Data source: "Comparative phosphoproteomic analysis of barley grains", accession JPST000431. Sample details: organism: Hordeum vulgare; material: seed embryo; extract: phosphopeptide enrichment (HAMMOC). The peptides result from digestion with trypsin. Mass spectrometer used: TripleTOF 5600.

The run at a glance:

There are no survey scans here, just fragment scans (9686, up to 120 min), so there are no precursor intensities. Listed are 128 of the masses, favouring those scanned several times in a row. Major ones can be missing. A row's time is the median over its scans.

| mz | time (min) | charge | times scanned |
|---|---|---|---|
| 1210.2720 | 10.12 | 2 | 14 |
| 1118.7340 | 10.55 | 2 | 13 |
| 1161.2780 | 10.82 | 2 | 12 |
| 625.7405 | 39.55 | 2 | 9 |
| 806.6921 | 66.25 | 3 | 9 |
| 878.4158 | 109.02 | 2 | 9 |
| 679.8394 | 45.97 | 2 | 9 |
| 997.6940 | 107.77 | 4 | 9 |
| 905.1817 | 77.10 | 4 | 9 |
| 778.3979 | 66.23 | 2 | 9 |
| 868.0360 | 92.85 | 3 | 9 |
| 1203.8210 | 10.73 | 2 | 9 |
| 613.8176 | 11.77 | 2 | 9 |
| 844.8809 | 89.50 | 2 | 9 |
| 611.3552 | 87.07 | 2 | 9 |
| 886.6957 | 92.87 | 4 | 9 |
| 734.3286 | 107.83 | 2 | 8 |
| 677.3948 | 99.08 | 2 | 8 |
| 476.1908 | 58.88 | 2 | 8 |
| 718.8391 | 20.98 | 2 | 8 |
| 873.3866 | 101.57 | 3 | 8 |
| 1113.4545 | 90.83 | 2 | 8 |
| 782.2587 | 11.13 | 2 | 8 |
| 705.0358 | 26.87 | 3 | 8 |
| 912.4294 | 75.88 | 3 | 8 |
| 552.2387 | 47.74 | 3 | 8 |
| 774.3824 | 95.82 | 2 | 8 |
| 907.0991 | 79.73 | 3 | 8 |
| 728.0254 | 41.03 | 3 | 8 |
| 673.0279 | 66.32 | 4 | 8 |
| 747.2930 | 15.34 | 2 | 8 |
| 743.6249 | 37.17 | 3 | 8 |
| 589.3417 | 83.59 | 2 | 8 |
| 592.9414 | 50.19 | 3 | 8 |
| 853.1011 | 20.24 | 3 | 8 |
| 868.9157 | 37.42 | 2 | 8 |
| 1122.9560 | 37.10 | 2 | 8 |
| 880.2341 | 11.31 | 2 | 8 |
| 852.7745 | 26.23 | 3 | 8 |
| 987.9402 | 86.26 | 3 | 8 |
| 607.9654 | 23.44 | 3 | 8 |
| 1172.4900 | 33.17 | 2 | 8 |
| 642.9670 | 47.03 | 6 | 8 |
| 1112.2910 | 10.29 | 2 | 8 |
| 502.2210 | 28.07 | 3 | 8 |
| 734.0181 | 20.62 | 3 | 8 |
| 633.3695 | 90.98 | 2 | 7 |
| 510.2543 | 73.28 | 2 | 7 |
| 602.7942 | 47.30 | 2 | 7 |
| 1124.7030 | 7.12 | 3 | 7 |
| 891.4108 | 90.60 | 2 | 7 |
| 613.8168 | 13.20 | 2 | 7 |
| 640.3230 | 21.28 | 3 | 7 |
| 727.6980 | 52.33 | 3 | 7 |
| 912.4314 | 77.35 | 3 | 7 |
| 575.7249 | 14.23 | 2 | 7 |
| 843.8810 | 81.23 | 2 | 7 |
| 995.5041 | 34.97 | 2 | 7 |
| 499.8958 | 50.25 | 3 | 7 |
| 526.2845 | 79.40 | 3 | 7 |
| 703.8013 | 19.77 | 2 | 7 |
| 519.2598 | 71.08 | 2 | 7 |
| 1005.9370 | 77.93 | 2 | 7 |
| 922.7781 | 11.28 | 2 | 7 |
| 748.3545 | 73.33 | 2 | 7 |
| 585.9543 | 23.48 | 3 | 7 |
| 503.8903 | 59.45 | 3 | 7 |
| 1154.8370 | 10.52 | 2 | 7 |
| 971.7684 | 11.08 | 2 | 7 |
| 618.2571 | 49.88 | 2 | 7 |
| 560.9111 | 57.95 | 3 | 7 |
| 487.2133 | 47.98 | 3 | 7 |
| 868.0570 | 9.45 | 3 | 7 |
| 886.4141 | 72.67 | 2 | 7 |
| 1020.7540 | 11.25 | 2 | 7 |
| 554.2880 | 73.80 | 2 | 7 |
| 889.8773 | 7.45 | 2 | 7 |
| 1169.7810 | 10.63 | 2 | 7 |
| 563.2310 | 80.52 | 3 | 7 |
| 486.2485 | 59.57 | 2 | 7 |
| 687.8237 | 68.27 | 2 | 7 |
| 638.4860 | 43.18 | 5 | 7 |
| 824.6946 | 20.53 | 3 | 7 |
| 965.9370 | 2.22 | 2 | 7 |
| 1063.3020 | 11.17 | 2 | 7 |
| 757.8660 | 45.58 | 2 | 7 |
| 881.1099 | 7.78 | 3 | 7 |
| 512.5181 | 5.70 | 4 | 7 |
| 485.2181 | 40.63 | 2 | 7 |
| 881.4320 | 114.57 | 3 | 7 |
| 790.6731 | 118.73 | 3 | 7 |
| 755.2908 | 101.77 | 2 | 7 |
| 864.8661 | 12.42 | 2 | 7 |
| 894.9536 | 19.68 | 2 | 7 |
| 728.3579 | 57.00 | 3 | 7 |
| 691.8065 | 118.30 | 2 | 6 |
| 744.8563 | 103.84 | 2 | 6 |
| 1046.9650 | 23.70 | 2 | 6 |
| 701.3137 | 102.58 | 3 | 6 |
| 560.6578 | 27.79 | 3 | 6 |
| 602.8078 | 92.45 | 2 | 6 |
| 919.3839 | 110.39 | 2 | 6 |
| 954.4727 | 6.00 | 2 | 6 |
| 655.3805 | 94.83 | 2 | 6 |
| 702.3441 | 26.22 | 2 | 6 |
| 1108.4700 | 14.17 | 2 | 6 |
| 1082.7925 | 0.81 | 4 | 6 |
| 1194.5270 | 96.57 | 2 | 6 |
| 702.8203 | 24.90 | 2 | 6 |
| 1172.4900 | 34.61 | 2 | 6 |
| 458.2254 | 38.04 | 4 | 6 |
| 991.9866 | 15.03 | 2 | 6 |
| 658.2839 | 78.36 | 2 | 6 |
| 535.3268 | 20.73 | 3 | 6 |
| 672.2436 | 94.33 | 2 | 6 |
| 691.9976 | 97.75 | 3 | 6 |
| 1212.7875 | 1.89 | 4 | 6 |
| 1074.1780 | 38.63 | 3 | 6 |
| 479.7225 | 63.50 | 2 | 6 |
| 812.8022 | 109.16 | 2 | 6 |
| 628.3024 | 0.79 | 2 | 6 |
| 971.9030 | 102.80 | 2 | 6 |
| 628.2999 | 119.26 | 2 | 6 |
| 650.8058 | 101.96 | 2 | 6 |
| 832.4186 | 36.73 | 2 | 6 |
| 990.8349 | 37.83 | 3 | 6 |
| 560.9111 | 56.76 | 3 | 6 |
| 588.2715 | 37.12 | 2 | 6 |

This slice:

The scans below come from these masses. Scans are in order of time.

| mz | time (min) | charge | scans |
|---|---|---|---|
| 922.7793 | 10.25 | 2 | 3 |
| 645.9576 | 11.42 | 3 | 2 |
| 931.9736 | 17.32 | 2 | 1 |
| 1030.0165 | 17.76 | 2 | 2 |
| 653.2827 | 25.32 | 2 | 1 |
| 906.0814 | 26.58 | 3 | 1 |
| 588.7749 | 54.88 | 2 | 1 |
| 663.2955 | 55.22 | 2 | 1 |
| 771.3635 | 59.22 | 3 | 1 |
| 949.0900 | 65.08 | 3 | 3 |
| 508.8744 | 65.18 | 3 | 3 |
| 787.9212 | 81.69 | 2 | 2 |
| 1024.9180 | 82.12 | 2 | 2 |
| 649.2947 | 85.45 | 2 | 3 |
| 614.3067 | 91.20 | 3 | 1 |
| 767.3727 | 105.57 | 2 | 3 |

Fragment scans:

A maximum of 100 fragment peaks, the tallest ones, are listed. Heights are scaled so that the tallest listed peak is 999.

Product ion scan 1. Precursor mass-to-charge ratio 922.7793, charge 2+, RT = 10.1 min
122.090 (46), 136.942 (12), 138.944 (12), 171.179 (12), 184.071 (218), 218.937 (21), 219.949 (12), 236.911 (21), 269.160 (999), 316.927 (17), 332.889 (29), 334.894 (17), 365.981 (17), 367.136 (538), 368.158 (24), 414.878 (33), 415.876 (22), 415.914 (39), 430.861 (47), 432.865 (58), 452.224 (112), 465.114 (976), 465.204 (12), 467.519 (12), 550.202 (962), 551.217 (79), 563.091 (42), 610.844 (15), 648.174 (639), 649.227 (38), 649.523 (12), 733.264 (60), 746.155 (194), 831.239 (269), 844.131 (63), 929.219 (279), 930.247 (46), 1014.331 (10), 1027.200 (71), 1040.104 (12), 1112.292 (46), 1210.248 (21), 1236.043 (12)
Peaks accounted for: nothing assigned
Ranking: no peptide assigned

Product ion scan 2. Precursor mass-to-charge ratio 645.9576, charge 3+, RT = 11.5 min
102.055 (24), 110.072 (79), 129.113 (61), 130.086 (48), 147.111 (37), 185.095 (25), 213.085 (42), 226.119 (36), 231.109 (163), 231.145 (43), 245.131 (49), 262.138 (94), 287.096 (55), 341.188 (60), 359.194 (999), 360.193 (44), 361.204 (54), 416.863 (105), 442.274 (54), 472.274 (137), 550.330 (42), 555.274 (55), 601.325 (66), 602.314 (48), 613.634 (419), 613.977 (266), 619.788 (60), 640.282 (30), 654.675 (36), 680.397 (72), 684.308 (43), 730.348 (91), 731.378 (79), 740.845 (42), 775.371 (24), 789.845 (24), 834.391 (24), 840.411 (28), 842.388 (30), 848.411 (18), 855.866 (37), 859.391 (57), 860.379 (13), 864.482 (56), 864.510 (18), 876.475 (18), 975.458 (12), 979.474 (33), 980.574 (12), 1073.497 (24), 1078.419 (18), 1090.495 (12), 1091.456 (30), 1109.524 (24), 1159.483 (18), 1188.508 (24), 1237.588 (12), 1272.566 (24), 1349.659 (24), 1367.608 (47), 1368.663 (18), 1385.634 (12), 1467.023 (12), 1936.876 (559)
Peaks accounted for: imm(E) 102.055, imm(H) 110.072, y1-NH3 130.086, y1 147.111, y2 262.138, y3-H2O 341.188, y3 359.194, y4 472.274, y5 601.325, precursor-NH3+++ 640.282, b6 680.397, y6 730.348, y7-NH3 842.388, y7 859.391, b9-H3PO4 979.474, b10-H2O 1188.508, b11-H3PO4 1237.588
Ranking:
  KHTSLLS[+79.9663]DDEEEIPDK (confidence 0.98)

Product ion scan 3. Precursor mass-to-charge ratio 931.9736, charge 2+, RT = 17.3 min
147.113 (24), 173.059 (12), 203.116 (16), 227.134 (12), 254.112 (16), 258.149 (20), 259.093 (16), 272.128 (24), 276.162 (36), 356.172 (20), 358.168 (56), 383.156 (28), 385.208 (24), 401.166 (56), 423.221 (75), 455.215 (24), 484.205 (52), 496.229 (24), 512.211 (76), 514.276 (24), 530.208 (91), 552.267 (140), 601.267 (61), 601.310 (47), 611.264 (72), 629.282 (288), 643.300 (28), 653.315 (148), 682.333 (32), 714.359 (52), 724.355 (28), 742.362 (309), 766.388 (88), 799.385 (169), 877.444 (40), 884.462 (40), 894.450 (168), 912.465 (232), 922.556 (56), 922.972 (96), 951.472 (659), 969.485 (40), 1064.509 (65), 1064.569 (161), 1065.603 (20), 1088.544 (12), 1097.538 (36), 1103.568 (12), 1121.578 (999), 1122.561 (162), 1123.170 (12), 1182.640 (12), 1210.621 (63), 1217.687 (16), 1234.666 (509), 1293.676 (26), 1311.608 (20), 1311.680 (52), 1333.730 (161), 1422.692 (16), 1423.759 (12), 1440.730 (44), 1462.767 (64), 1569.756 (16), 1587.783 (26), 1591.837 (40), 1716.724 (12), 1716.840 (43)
Peaks accounted for: y1 147.113, b3-H2O 254.112, y2-H2O 258.149, EE internal 259.093, b3 272.128, b4-H2O 383.156, b4 401.166, y3 423.221, b5 530.208, y4 552.267, b6-H2O 611.264, b6 629.282, y5 653.315, b7-H2O 724.355, b7 742.362, y6 766.388, b8 799.385, y7-NH3 877.444, y7 894.450, b9 912.465, precursor-H2O++ 922.972, y8 951.472, b10 969.485, y9 1064.569, b11 1097.538, y10-H2O 1103.568, y10 1121.578, a12 1182.640, b12 1210.621, y11 1234.666, b13-H2O 1293.676, b13 1311.680, y12 1333.730, b14-H2O 1422.692, b14 1440.730, y13 1462.767, b15-H2O 1569.756, b15 1587.783, y14 1591.837, b16 1716.840
Ranking:
  N[+0.9840]GVEEVLGLGQLTEFEK (confidence 0.99)

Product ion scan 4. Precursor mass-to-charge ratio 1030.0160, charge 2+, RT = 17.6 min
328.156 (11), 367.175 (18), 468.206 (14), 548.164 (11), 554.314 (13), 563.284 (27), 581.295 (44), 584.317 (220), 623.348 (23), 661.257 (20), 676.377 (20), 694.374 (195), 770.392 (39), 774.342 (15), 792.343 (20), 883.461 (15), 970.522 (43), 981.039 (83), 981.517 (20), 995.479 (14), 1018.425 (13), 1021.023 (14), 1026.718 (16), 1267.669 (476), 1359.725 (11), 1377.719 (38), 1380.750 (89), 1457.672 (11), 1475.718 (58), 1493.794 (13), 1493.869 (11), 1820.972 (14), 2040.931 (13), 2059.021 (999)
Peaks accounted for: b5-H3PO4 468.206, b5-H2O 548.164, PETLL internal 554.314, b6-H3PO4 581.295, y5 584.317, b6-H2O 661.257, b7-H3PO4 694.374, y6 770.392, b7-H2O 774.342, b7 792.343, y7 883.461, y8 970.522, precursor-H3PO4++ 981.039, precursor-H2O++ 1021.023, y11 1267.669, b13-H3PO4 1377.719, y12 1380.750, b13-H2O 1457.672, b13 1475.718, y13 1493.869, y16 1820.972, precursor 2059.021
Ranking:
  AS[+79.9663]PETLLPSLSIWPPSQR (confidence 0.90)

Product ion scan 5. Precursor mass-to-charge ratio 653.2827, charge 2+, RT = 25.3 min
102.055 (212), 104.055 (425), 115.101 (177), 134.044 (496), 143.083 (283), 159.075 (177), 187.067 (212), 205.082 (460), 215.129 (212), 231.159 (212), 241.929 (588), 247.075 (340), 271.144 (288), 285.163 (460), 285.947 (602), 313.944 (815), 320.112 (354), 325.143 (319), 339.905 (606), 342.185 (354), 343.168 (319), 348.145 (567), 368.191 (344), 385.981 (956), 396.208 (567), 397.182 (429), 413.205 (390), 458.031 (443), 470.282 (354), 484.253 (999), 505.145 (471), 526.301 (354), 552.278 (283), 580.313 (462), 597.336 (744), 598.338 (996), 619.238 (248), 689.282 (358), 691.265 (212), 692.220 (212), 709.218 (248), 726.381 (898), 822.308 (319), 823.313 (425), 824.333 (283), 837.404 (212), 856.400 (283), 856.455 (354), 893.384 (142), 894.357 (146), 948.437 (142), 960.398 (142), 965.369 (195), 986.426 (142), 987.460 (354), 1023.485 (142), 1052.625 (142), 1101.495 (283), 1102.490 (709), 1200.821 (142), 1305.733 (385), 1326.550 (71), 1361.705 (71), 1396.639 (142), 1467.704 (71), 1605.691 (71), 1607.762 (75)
Peaks accounted for: imm(E) 102.055, imm(M) 104.055, y1 134.044, b2 143.083, y2 205.082, y3 320.112, b6 484.253, b7-NH3 580.313, b7 597.336, b8 726.381, y7 822.308, b9-H2O 837.404, b11 1101.495
Ranking:
  AAAQAALEEMDAD (confidence 0.99)

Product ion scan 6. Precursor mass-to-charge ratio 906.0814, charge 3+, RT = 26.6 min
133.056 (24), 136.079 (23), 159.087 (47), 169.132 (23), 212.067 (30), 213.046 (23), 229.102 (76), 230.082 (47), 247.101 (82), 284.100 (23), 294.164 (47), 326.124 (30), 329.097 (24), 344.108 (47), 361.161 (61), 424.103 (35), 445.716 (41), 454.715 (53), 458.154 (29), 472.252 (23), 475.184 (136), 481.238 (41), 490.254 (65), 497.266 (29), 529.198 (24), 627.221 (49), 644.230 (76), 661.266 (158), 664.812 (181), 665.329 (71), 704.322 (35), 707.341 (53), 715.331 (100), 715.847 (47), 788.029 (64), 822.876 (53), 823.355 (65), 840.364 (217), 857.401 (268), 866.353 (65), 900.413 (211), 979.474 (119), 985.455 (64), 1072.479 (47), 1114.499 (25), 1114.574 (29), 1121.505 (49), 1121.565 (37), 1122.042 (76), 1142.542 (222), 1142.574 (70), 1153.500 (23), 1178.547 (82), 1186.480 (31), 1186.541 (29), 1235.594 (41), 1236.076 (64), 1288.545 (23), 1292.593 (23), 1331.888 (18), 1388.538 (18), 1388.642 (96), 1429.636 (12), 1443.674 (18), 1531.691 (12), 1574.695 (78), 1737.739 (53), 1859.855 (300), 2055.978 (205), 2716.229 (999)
Peaks accounted for: y2-NH3 230.082, y2 247.101, b2 294.164, b9-H2O++ 445.716, b9++ 454.715, y4-NH3 458.154, y4 475.184, b10-H2O++ 481.238, y5-NH3 644.230, y5 661.266, b12++ 664.812, b13++ 715.331, b15++ 822.876, y7-NH3 840.364, y7 857.401, precursor-NH3+++ 900.413, b10 979.474, y9 985.455, y10 1072.479, b21++ 1121.505, b11 1142.542, b22++ 1178.547, y11 1186.541, b24++ 1292.593, y13 1388.642, b13 1429.636, y14 1574.695, y15 1737.739, b18 1859.855, b20 2055.978, precursor 2716.229
Ranking:
  HRPTSGANSAYWTTNSGAPVWNNNN (confidence 0.99)

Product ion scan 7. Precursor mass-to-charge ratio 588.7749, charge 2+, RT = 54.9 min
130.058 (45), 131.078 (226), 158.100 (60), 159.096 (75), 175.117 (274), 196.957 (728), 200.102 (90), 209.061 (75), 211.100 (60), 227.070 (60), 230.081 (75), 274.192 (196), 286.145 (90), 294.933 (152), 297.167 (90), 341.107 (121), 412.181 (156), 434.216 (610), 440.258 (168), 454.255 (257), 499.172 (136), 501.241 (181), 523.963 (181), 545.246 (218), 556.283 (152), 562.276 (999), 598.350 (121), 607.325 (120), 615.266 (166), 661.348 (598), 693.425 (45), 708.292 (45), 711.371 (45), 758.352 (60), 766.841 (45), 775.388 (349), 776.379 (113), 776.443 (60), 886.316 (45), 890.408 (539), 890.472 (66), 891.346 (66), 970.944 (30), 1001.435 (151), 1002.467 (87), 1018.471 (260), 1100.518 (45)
Peaks accounted for: y1 175.117, AQ internal 200.102, y2 274.192, y3 434.216, b5-NH3 499.172, y4-NH3 545.246, y4 562.276, b6 615.266, y5 661.348, y6-NH3 758.352, y6 775.388, y7 890.408, y8-NH3 1001.435, y8 1018.471
Ranking:
  SAQDNVQC[+57.0215]VR (confidence 0.99)

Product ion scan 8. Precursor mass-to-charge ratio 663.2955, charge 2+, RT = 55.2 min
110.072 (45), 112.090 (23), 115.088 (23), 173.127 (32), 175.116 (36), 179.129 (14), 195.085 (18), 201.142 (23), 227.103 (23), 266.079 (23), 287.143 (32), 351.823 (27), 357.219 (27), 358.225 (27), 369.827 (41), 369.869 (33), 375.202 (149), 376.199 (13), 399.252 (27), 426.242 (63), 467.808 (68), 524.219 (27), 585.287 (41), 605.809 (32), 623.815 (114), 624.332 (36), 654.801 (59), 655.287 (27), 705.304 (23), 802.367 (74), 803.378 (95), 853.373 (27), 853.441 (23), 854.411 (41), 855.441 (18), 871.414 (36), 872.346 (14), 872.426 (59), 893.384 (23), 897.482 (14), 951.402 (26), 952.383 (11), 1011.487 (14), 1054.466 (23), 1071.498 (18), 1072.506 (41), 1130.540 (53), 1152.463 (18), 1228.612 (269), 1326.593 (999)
Peaks accounted for: a2 173.127, y1 175.116, b3 357.219, y3 375.202, b4-H3PO4 426.242, b4 524.219, b6-H3PO4 624.332, y6 705.304, y7 802.367, b8 951.402
Ranking:
  SLRS[+79.9663]PTNDAER (confidence 0.95)

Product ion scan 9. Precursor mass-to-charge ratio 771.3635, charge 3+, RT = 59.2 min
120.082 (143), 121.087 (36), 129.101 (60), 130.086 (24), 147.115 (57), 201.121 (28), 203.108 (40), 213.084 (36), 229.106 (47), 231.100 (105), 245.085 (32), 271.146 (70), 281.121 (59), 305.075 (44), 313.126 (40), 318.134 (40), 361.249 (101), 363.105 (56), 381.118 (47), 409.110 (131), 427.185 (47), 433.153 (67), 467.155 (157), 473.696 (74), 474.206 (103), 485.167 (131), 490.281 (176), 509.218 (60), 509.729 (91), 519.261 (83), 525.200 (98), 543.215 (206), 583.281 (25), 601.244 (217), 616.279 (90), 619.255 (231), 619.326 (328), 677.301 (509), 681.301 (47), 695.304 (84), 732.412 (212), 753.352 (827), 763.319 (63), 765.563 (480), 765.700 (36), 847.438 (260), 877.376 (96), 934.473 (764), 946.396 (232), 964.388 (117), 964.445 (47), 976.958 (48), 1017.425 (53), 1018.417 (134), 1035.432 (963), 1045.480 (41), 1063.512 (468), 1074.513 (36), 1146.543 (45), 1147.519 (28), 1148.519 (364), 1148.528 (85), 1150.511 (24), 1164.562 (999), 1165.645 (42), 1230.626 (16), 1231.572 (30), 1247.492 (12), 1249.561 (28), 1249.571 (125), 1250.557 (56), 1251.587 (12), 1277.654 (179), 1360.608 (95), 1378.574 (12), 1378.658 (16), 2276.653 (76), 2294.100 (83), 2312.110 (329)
Peaks accounted for: imm(F) 120.082, y1-H2O 129.101, y1-NH3 130.086, y1 147.115, y3 361.249, TESD internal 433.153, b9-H2O++ 473.696, y4 490.281, b10-H2O++ 509.218, b5 519.261, b6-H2O 616.279, y5 619.326, b13-NH3++ 681.301, y6 732.412, b7 763.319, precursor-NH3+++ 765.700, y7 847.438, b8 877.376, y8 934.473, b9-H2O 946.396, b9 964.388, b10-H2O 1017.425, b10-NH3 1018.417, b10 1035.432, y9 1063.512, y10-H2O 1146.543, y10-NH3 1147.519, b11 1148.519, y10 1164.562, b12-H2O 1231.572, b12 1249.571, y11 1277.654, b13-H2O 1360.608
Ranking:
  KGDFADENSAITESDIEETLK (confidence 0.99)

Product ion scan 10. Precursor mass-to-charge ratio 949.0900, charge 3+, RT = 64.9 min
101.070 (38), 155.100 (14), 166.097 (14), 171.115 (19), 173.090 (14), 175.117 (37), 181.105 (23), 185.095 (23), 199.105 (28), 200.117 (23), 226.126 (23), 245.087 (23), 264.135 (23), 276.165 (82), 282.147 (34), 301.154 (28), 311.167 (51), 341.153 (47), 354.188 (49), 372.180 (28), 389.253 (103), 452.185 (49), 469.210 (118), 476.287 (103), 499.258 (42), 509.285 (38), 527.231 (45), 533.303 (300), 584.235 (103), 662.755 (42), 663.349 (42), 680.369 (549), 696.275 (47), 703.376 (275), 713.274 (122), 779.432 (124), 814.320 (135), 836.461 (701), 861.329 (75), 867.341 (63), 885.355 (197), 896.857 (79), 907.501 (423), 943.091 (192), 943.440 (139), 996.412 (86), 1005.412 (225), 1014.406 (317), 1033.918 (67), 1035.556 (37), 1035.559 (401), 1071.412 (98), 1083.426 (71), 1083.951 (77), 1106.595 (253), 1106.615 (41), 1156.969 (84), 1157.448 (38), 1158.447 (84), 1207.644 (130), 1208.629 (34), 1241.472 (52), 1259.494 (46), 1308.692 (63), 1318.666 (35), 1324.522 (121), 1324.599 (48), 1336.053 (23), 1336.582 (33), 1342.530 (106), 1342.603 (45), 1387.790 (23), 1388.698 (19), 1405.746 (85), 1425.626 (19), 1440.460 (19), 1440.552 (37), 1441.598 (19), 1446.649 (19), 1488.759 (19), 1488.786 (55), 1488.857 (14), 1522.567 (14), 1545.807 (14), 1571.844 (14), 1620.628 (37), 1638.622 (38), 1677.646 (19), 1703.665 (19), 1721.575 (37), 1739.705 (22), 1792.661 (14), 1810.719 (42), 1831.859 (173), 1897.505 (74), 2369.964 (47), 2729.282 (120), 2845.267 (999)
Peaks accounted for: imm(Q) 101.070, TA internal 173.090, y1 175.117, a2 185.095, y2 276.165, TAQ internal 301.154, y3 389.253, b4-NH3 452.185, b4 469.210, y4 476.287, y10-H2O++ 509.285, y5 533.303, b5 584.235, y6-NH3 663.349, y6 680.369, y14++ 703.376, b6 713.274, y7 779.432, b7 814.320, y8 836.461, b8-H2O 867.341, b8 885.355, y9 907.501, precursor-H2O+++ 943.091, b9 1014.406, y10 1035.559, b10 1071.412, y11 1106.595, b11 1158.447, y12 1207.644, b12-H2O 1241.472, b12 1259.494, y13 1308.692, b13-H3PO4 1342.530, y14-NH3 1388.698, y14 1405.746, y15-H3PO4 1488.786, b15-H2O 1620.628, b15 1638.622, b17-H2O 1792.661, b17 1810.719, y18 1831.859, b23 2369.964, precursor 2845.267
Ranking:
  DPQQDETAEGSTT[+79.9663]PTTAQAGVFGSLTR (confidence 0.95)

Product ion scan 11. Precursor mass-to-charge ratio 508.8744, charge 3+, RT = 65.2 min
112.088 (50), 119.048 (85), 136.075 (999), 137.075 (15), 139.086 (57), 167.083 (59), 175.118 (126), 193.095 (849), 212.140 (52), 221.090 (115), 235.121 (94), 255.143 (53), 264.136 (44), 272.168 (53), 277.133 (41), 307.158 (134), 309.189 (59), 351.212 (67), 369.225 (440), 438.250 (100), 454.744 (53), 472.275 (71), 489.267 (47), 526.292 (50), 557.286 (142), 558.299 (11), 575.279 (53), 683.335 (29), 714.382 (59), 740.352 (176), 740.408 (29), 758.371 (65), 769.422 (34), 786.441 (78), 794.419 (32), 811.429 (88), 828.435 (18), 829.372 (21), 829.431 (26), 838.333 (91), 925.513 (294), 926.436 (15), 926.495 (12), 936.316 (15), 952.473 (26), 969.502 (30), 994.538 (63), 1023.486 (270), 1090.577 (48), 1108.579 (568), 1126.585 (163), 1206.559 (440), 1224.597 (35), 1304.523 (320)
Peaks accounted for: imm(Y) 136.075, y1 175.118, a2 193.095, b2 221.090, y2-NH3 255.143, y2 272.168, y3-H2O 351.212, y3 369.225, y4-H3PO4 438.250, y10-H3PO4++ 575.279, y6 829.372, y8-H3PO4 925.513, y7 926.436, y8 1023.486, y11-H3PO4 1206.559, y11 1304.523
Ranking:
  GYGGS[+79.9663]PPHRS[+79.9663]PPR (confidence 0.98)

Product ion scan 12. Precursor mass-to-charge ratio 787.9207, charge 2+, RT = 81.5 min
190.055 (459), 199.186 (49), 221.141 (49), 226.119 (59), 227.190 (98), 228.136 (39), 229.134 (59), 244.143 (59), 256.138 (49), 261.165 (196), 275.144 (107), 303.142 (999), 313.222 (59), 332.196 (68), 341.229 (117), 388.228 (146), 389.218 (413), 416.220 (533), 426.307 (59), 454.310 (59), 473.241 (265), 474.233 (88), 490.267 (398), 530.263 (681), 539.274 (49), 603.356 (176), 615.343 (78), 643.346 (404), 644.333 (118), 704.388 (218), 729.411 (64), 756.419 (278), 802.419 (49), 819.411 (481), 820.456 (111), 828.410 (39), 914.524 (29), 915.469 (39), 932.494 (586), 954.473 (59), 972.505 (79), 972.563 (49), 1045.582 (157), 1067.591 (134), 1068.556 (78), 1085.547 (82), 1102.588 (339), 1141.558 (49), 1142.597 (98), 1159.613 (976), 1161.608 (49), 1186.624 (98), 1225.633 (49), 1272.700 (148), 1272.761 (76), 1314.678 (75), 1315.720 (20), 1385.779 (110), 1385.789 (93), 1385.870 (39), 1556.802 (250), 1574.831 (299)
Peaks accounted for: b1 190.055, a2 275.144, b2 303.142, y3 332.196, a3 388.228, y4 389.218, b3 416.220, b4 473.241, y5 490.267, b5 530.263, y6 603.356, b6 643.346, y7 704.388, b7 756.419, y8 819.411, y9-NH3 915.469, y9 932.494, b9 972.505, y10 1045.582, b10-H2O 1067.591, y12-NH3 1142.597, y12 1159.613, b11 1186.624, b12-H2O 1225.633, y13 1272.700, b13 1314.678, y14 1385.789, precursor 1574.831
Ranking:
  [+42.0106]-M[+15.9949]LLGGLIDTLTGANK (confidence 0.90)

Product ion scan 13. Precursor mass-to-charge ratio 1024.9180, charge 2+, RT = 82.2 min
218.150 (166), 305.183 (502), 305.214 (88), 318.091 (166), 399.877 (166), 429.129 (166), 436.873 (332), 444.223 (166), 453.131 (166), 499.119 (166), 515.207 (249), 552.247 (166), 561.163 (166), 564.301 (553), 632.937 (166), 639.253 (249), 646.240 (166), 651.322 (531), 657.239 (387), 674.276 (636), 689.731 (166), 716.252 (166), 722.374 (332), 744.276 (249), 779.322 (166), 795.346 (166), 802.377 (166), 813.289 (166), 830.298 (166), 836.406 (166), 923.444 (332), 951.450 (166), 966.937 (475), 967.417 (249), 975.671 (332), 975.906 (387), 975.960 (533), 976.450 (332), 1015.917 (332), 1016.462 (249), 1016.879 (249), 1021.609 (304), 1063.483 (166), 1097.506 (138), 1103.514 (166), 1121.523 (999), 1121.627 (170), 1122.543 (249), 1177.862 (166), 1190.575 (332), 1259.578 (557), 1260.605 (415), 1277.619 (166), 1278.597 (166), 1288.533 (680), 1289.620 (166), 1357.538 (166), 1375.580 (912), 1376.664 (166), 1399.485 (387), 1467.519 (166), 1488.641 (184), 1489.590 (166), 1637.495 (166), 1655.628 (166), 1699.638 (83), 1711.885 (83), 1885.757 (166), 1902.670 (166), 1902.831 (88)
Peaks accounted for: y2 218.150, y3 305.183, b3 318.091, b4-H2O 429.129, y6 564.301, y7 651.322, b6-NH3 657.239, y8 722.374, b7-NH3 744.276, y9 836.406, y10 923.444, y19++ 967.417, precursor-H2O++ 1015.917, y12-H2O 1103.514, y12 1121.523, y13-H3PO4 1190.575, y14-H3PO4 1277.619, y13 1288.533, y14-H2O 1357.538, y14 1375.580, b14-H2O 1467.519, y15 1488.641, b16-H2O 1655.628
Ranking:
  DDSENLSS[+79.9663]PTSNASSTASAK (confidence 0.70)
  DDSENLSSPT[+79.9663]SNASSTASAK (confidence 0.25)
The fragments leave the site open.

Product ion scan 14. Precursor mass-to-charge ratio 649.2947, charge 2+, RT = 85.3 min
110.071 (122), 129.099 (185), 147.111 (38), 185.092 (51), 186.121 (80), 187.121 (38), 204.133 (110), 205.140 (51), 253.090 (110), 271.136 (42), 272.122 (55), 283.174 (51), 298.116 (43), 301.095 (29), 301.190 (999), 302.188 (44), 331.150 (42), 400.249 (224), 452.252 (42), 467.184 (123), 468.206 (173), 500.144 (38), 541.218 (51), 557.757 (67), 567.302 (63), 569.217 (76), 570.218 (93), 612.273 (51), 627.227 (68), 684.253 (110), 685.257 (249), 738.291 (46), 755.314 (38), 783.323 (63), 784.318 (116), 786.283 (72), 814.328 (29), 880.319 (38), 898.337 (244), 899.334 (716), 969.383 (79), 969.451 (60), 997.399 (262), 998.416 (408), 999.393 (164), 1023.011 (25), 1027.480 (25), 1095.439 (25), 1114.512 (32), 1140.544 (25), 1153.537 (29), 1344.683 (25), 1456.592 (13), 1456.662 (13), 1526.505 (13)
Peaks accounted for: imm(H) 110.071, y1 147.111, b2 185.092, y2 204.133, b3 272.122, y3-H2O 283.174, y3 301.190, y4 400.249, a5 541.218, b5 569.217, b6 684.253, a7 755.314, b7 783.323, b8-H2O 880.319, b8 898.337, b9 997.399
Ranking:
  [+42.0106]-AASC[+57.0215]HDVDVPGK (confidence 0.99)

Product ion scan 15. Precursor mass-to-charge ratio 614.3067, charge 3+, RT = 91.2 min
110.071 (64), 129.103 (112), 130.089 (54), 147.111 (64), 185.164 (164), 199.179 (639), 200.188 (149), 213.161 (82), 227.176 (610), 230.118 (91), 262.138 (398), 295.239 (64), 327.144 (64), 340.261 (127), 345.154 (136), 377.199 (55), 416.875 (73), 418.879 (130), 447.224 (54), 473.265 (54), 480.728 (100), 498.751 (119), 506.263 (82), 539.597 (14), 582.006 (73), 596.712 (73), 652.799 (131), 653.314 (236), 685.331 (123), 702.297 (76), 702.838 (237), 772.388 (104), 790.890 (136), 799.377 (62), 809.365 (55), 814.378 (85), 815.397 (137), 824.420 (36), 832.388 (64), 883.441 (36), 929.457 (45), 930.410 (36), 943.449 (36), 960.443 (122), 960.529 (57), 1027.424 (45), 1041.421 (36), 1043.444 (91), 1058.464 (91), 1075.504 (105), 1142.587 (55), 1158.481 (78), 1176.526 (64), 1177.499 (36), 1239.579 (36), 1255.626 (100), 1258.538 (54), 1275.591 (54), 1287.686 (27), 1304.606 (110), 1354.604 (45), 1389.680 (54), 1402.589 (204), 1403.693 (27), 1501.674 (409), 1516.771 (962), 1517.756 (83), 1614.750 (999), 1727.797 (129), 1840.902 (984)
Peaks accounted for: y1-H2O 129.103, y1 147.111, IV-CO internal 185.164, a2 199.179, IV internal 213.161, b2 227.176, y2 262.138, b3 340.261, y11-H3PO4++ 652.799, y8-NH3 1041.421, y8 1058.464, y9-H3PO4 1075.504, y11-H3PO4 1304.606, y11 1402.589, y12-H3PO4 1403.693, y12 1501.674, y13-H3PO4 1516.771, y13 1614.750, y14 1727.797, precursor 1840.902
Ranking:
  LIIVTQDTRS[+79.9663]EKDDK (confidence 0.85)
  LIIVTQDT[+79.9663]RSEKDDK (confidence 0.15)
The fragments leave the site open.

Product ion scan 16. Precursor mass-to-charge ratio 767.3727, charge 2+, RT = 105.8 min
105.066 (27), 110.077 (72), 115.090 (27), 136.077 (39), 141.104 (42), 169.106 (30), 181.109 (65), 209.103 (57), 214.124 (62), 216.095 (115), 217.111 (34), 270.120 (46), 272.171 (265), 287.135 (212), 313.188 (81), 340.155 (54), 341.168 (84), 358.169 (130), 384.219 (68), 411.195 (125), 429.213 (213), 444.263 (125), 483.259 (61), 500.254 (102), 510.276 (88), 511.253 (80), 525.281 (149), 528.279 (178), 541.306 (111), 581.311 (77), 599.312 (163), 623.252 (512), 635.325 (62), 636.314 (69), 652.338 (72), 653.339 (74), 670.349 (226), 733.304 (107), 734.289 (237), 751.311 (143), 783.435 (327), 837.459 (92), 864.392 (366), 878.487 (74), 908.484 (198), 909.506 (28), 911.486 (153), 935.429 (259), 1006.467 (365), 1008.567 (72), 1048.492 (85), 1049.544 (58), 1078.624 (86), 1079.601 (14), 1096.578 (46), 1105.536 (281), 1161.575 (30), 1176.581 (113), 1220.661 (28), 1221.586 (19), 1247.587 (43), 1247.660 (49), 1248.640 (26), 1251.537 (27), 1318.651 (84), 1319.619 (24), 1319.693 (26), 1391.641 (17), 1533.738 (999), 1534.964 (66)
Peaks accounted for: b2 216.095, y2 272.171, b3 287.135, AIQ internal 313.188, b4 358.169, b5-H2O 411.195, b5 429.213, b6-NH3 511.253, y5-H3PO4 525.281, b6 528.279, b7-H2O 581.311, b7 599.312, y5 623.252, b8-H2O 652.338, y6-H3PO4 653.339, b8 670.349, y6-H2O 733.304, y6-NH3 734.289, y6 751.311, b9 783.435, y8-H3PO4 837.459, y7 864.392, y9-H3PO4 908.484, b10 911.486, y8 935.429, y9 1006.467, y10 1105.536, y11 1176.581, y13-H3PO4 1220.661, y13 1318.651, precursor 1533.738
Ranking:
  SQAAAVAAIQPSS[+79.9663]PR (confidence 0.90)
  SQAAAVAAIQPS[+79.9663]SPR (confidence 0.10)
The fragments leave the site open.

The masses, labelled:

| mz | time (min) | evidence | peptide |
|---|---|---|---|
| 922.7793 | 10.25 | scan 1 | no label |
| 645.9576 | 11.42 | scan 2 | KHTSLLS[+79.9663]DDEEEIPDK |
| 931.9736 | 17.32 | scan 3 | N[+0.9840]GVEEVLGLGQLTEFEK |
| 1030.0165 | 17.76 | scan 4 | AS[+79.9663]PETLLPSLSIWPPSQR |
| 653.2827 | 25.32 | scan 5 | AAAQAALEEMDAD |
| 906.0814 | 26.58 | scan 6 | HRPTSGANSAYWTTNSGAPVWNNNN |
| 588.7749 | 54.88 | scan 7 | SAQDNVQC[+57.0215]VR |
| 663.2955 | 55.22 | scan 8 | SLRS[+79.9663]PTNDAER |
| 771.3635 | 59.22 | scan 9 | KGDFADENSAITESDIEETLK |
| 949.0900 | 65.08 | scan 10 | DPQQDETAEGSTT[+79.9663]PTTAQAGVFGSLTR |
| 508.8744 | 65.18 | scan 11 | GYGGS[+79.9663]PPHRS[+79.9663]PPR |
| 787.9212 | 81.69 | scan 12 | [+42.0106]-M[+15.9949]LLGGLIDTLTGANK |
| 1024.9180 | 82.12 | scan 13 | DDSENLSS[+79.9663]PTSNASSTASAK (site uncertain) |
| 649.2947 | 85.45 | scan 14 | [+42.0106]-AASC[+57.0215]HDVDVPGK |
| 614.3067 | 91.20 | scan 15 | LIIVTQDTRS[+79.9663]EKDDK (site uncertain) |
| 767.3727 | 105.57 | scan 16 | SQAAAVAAIQPSS[+79.9663]PR (site uncertain) |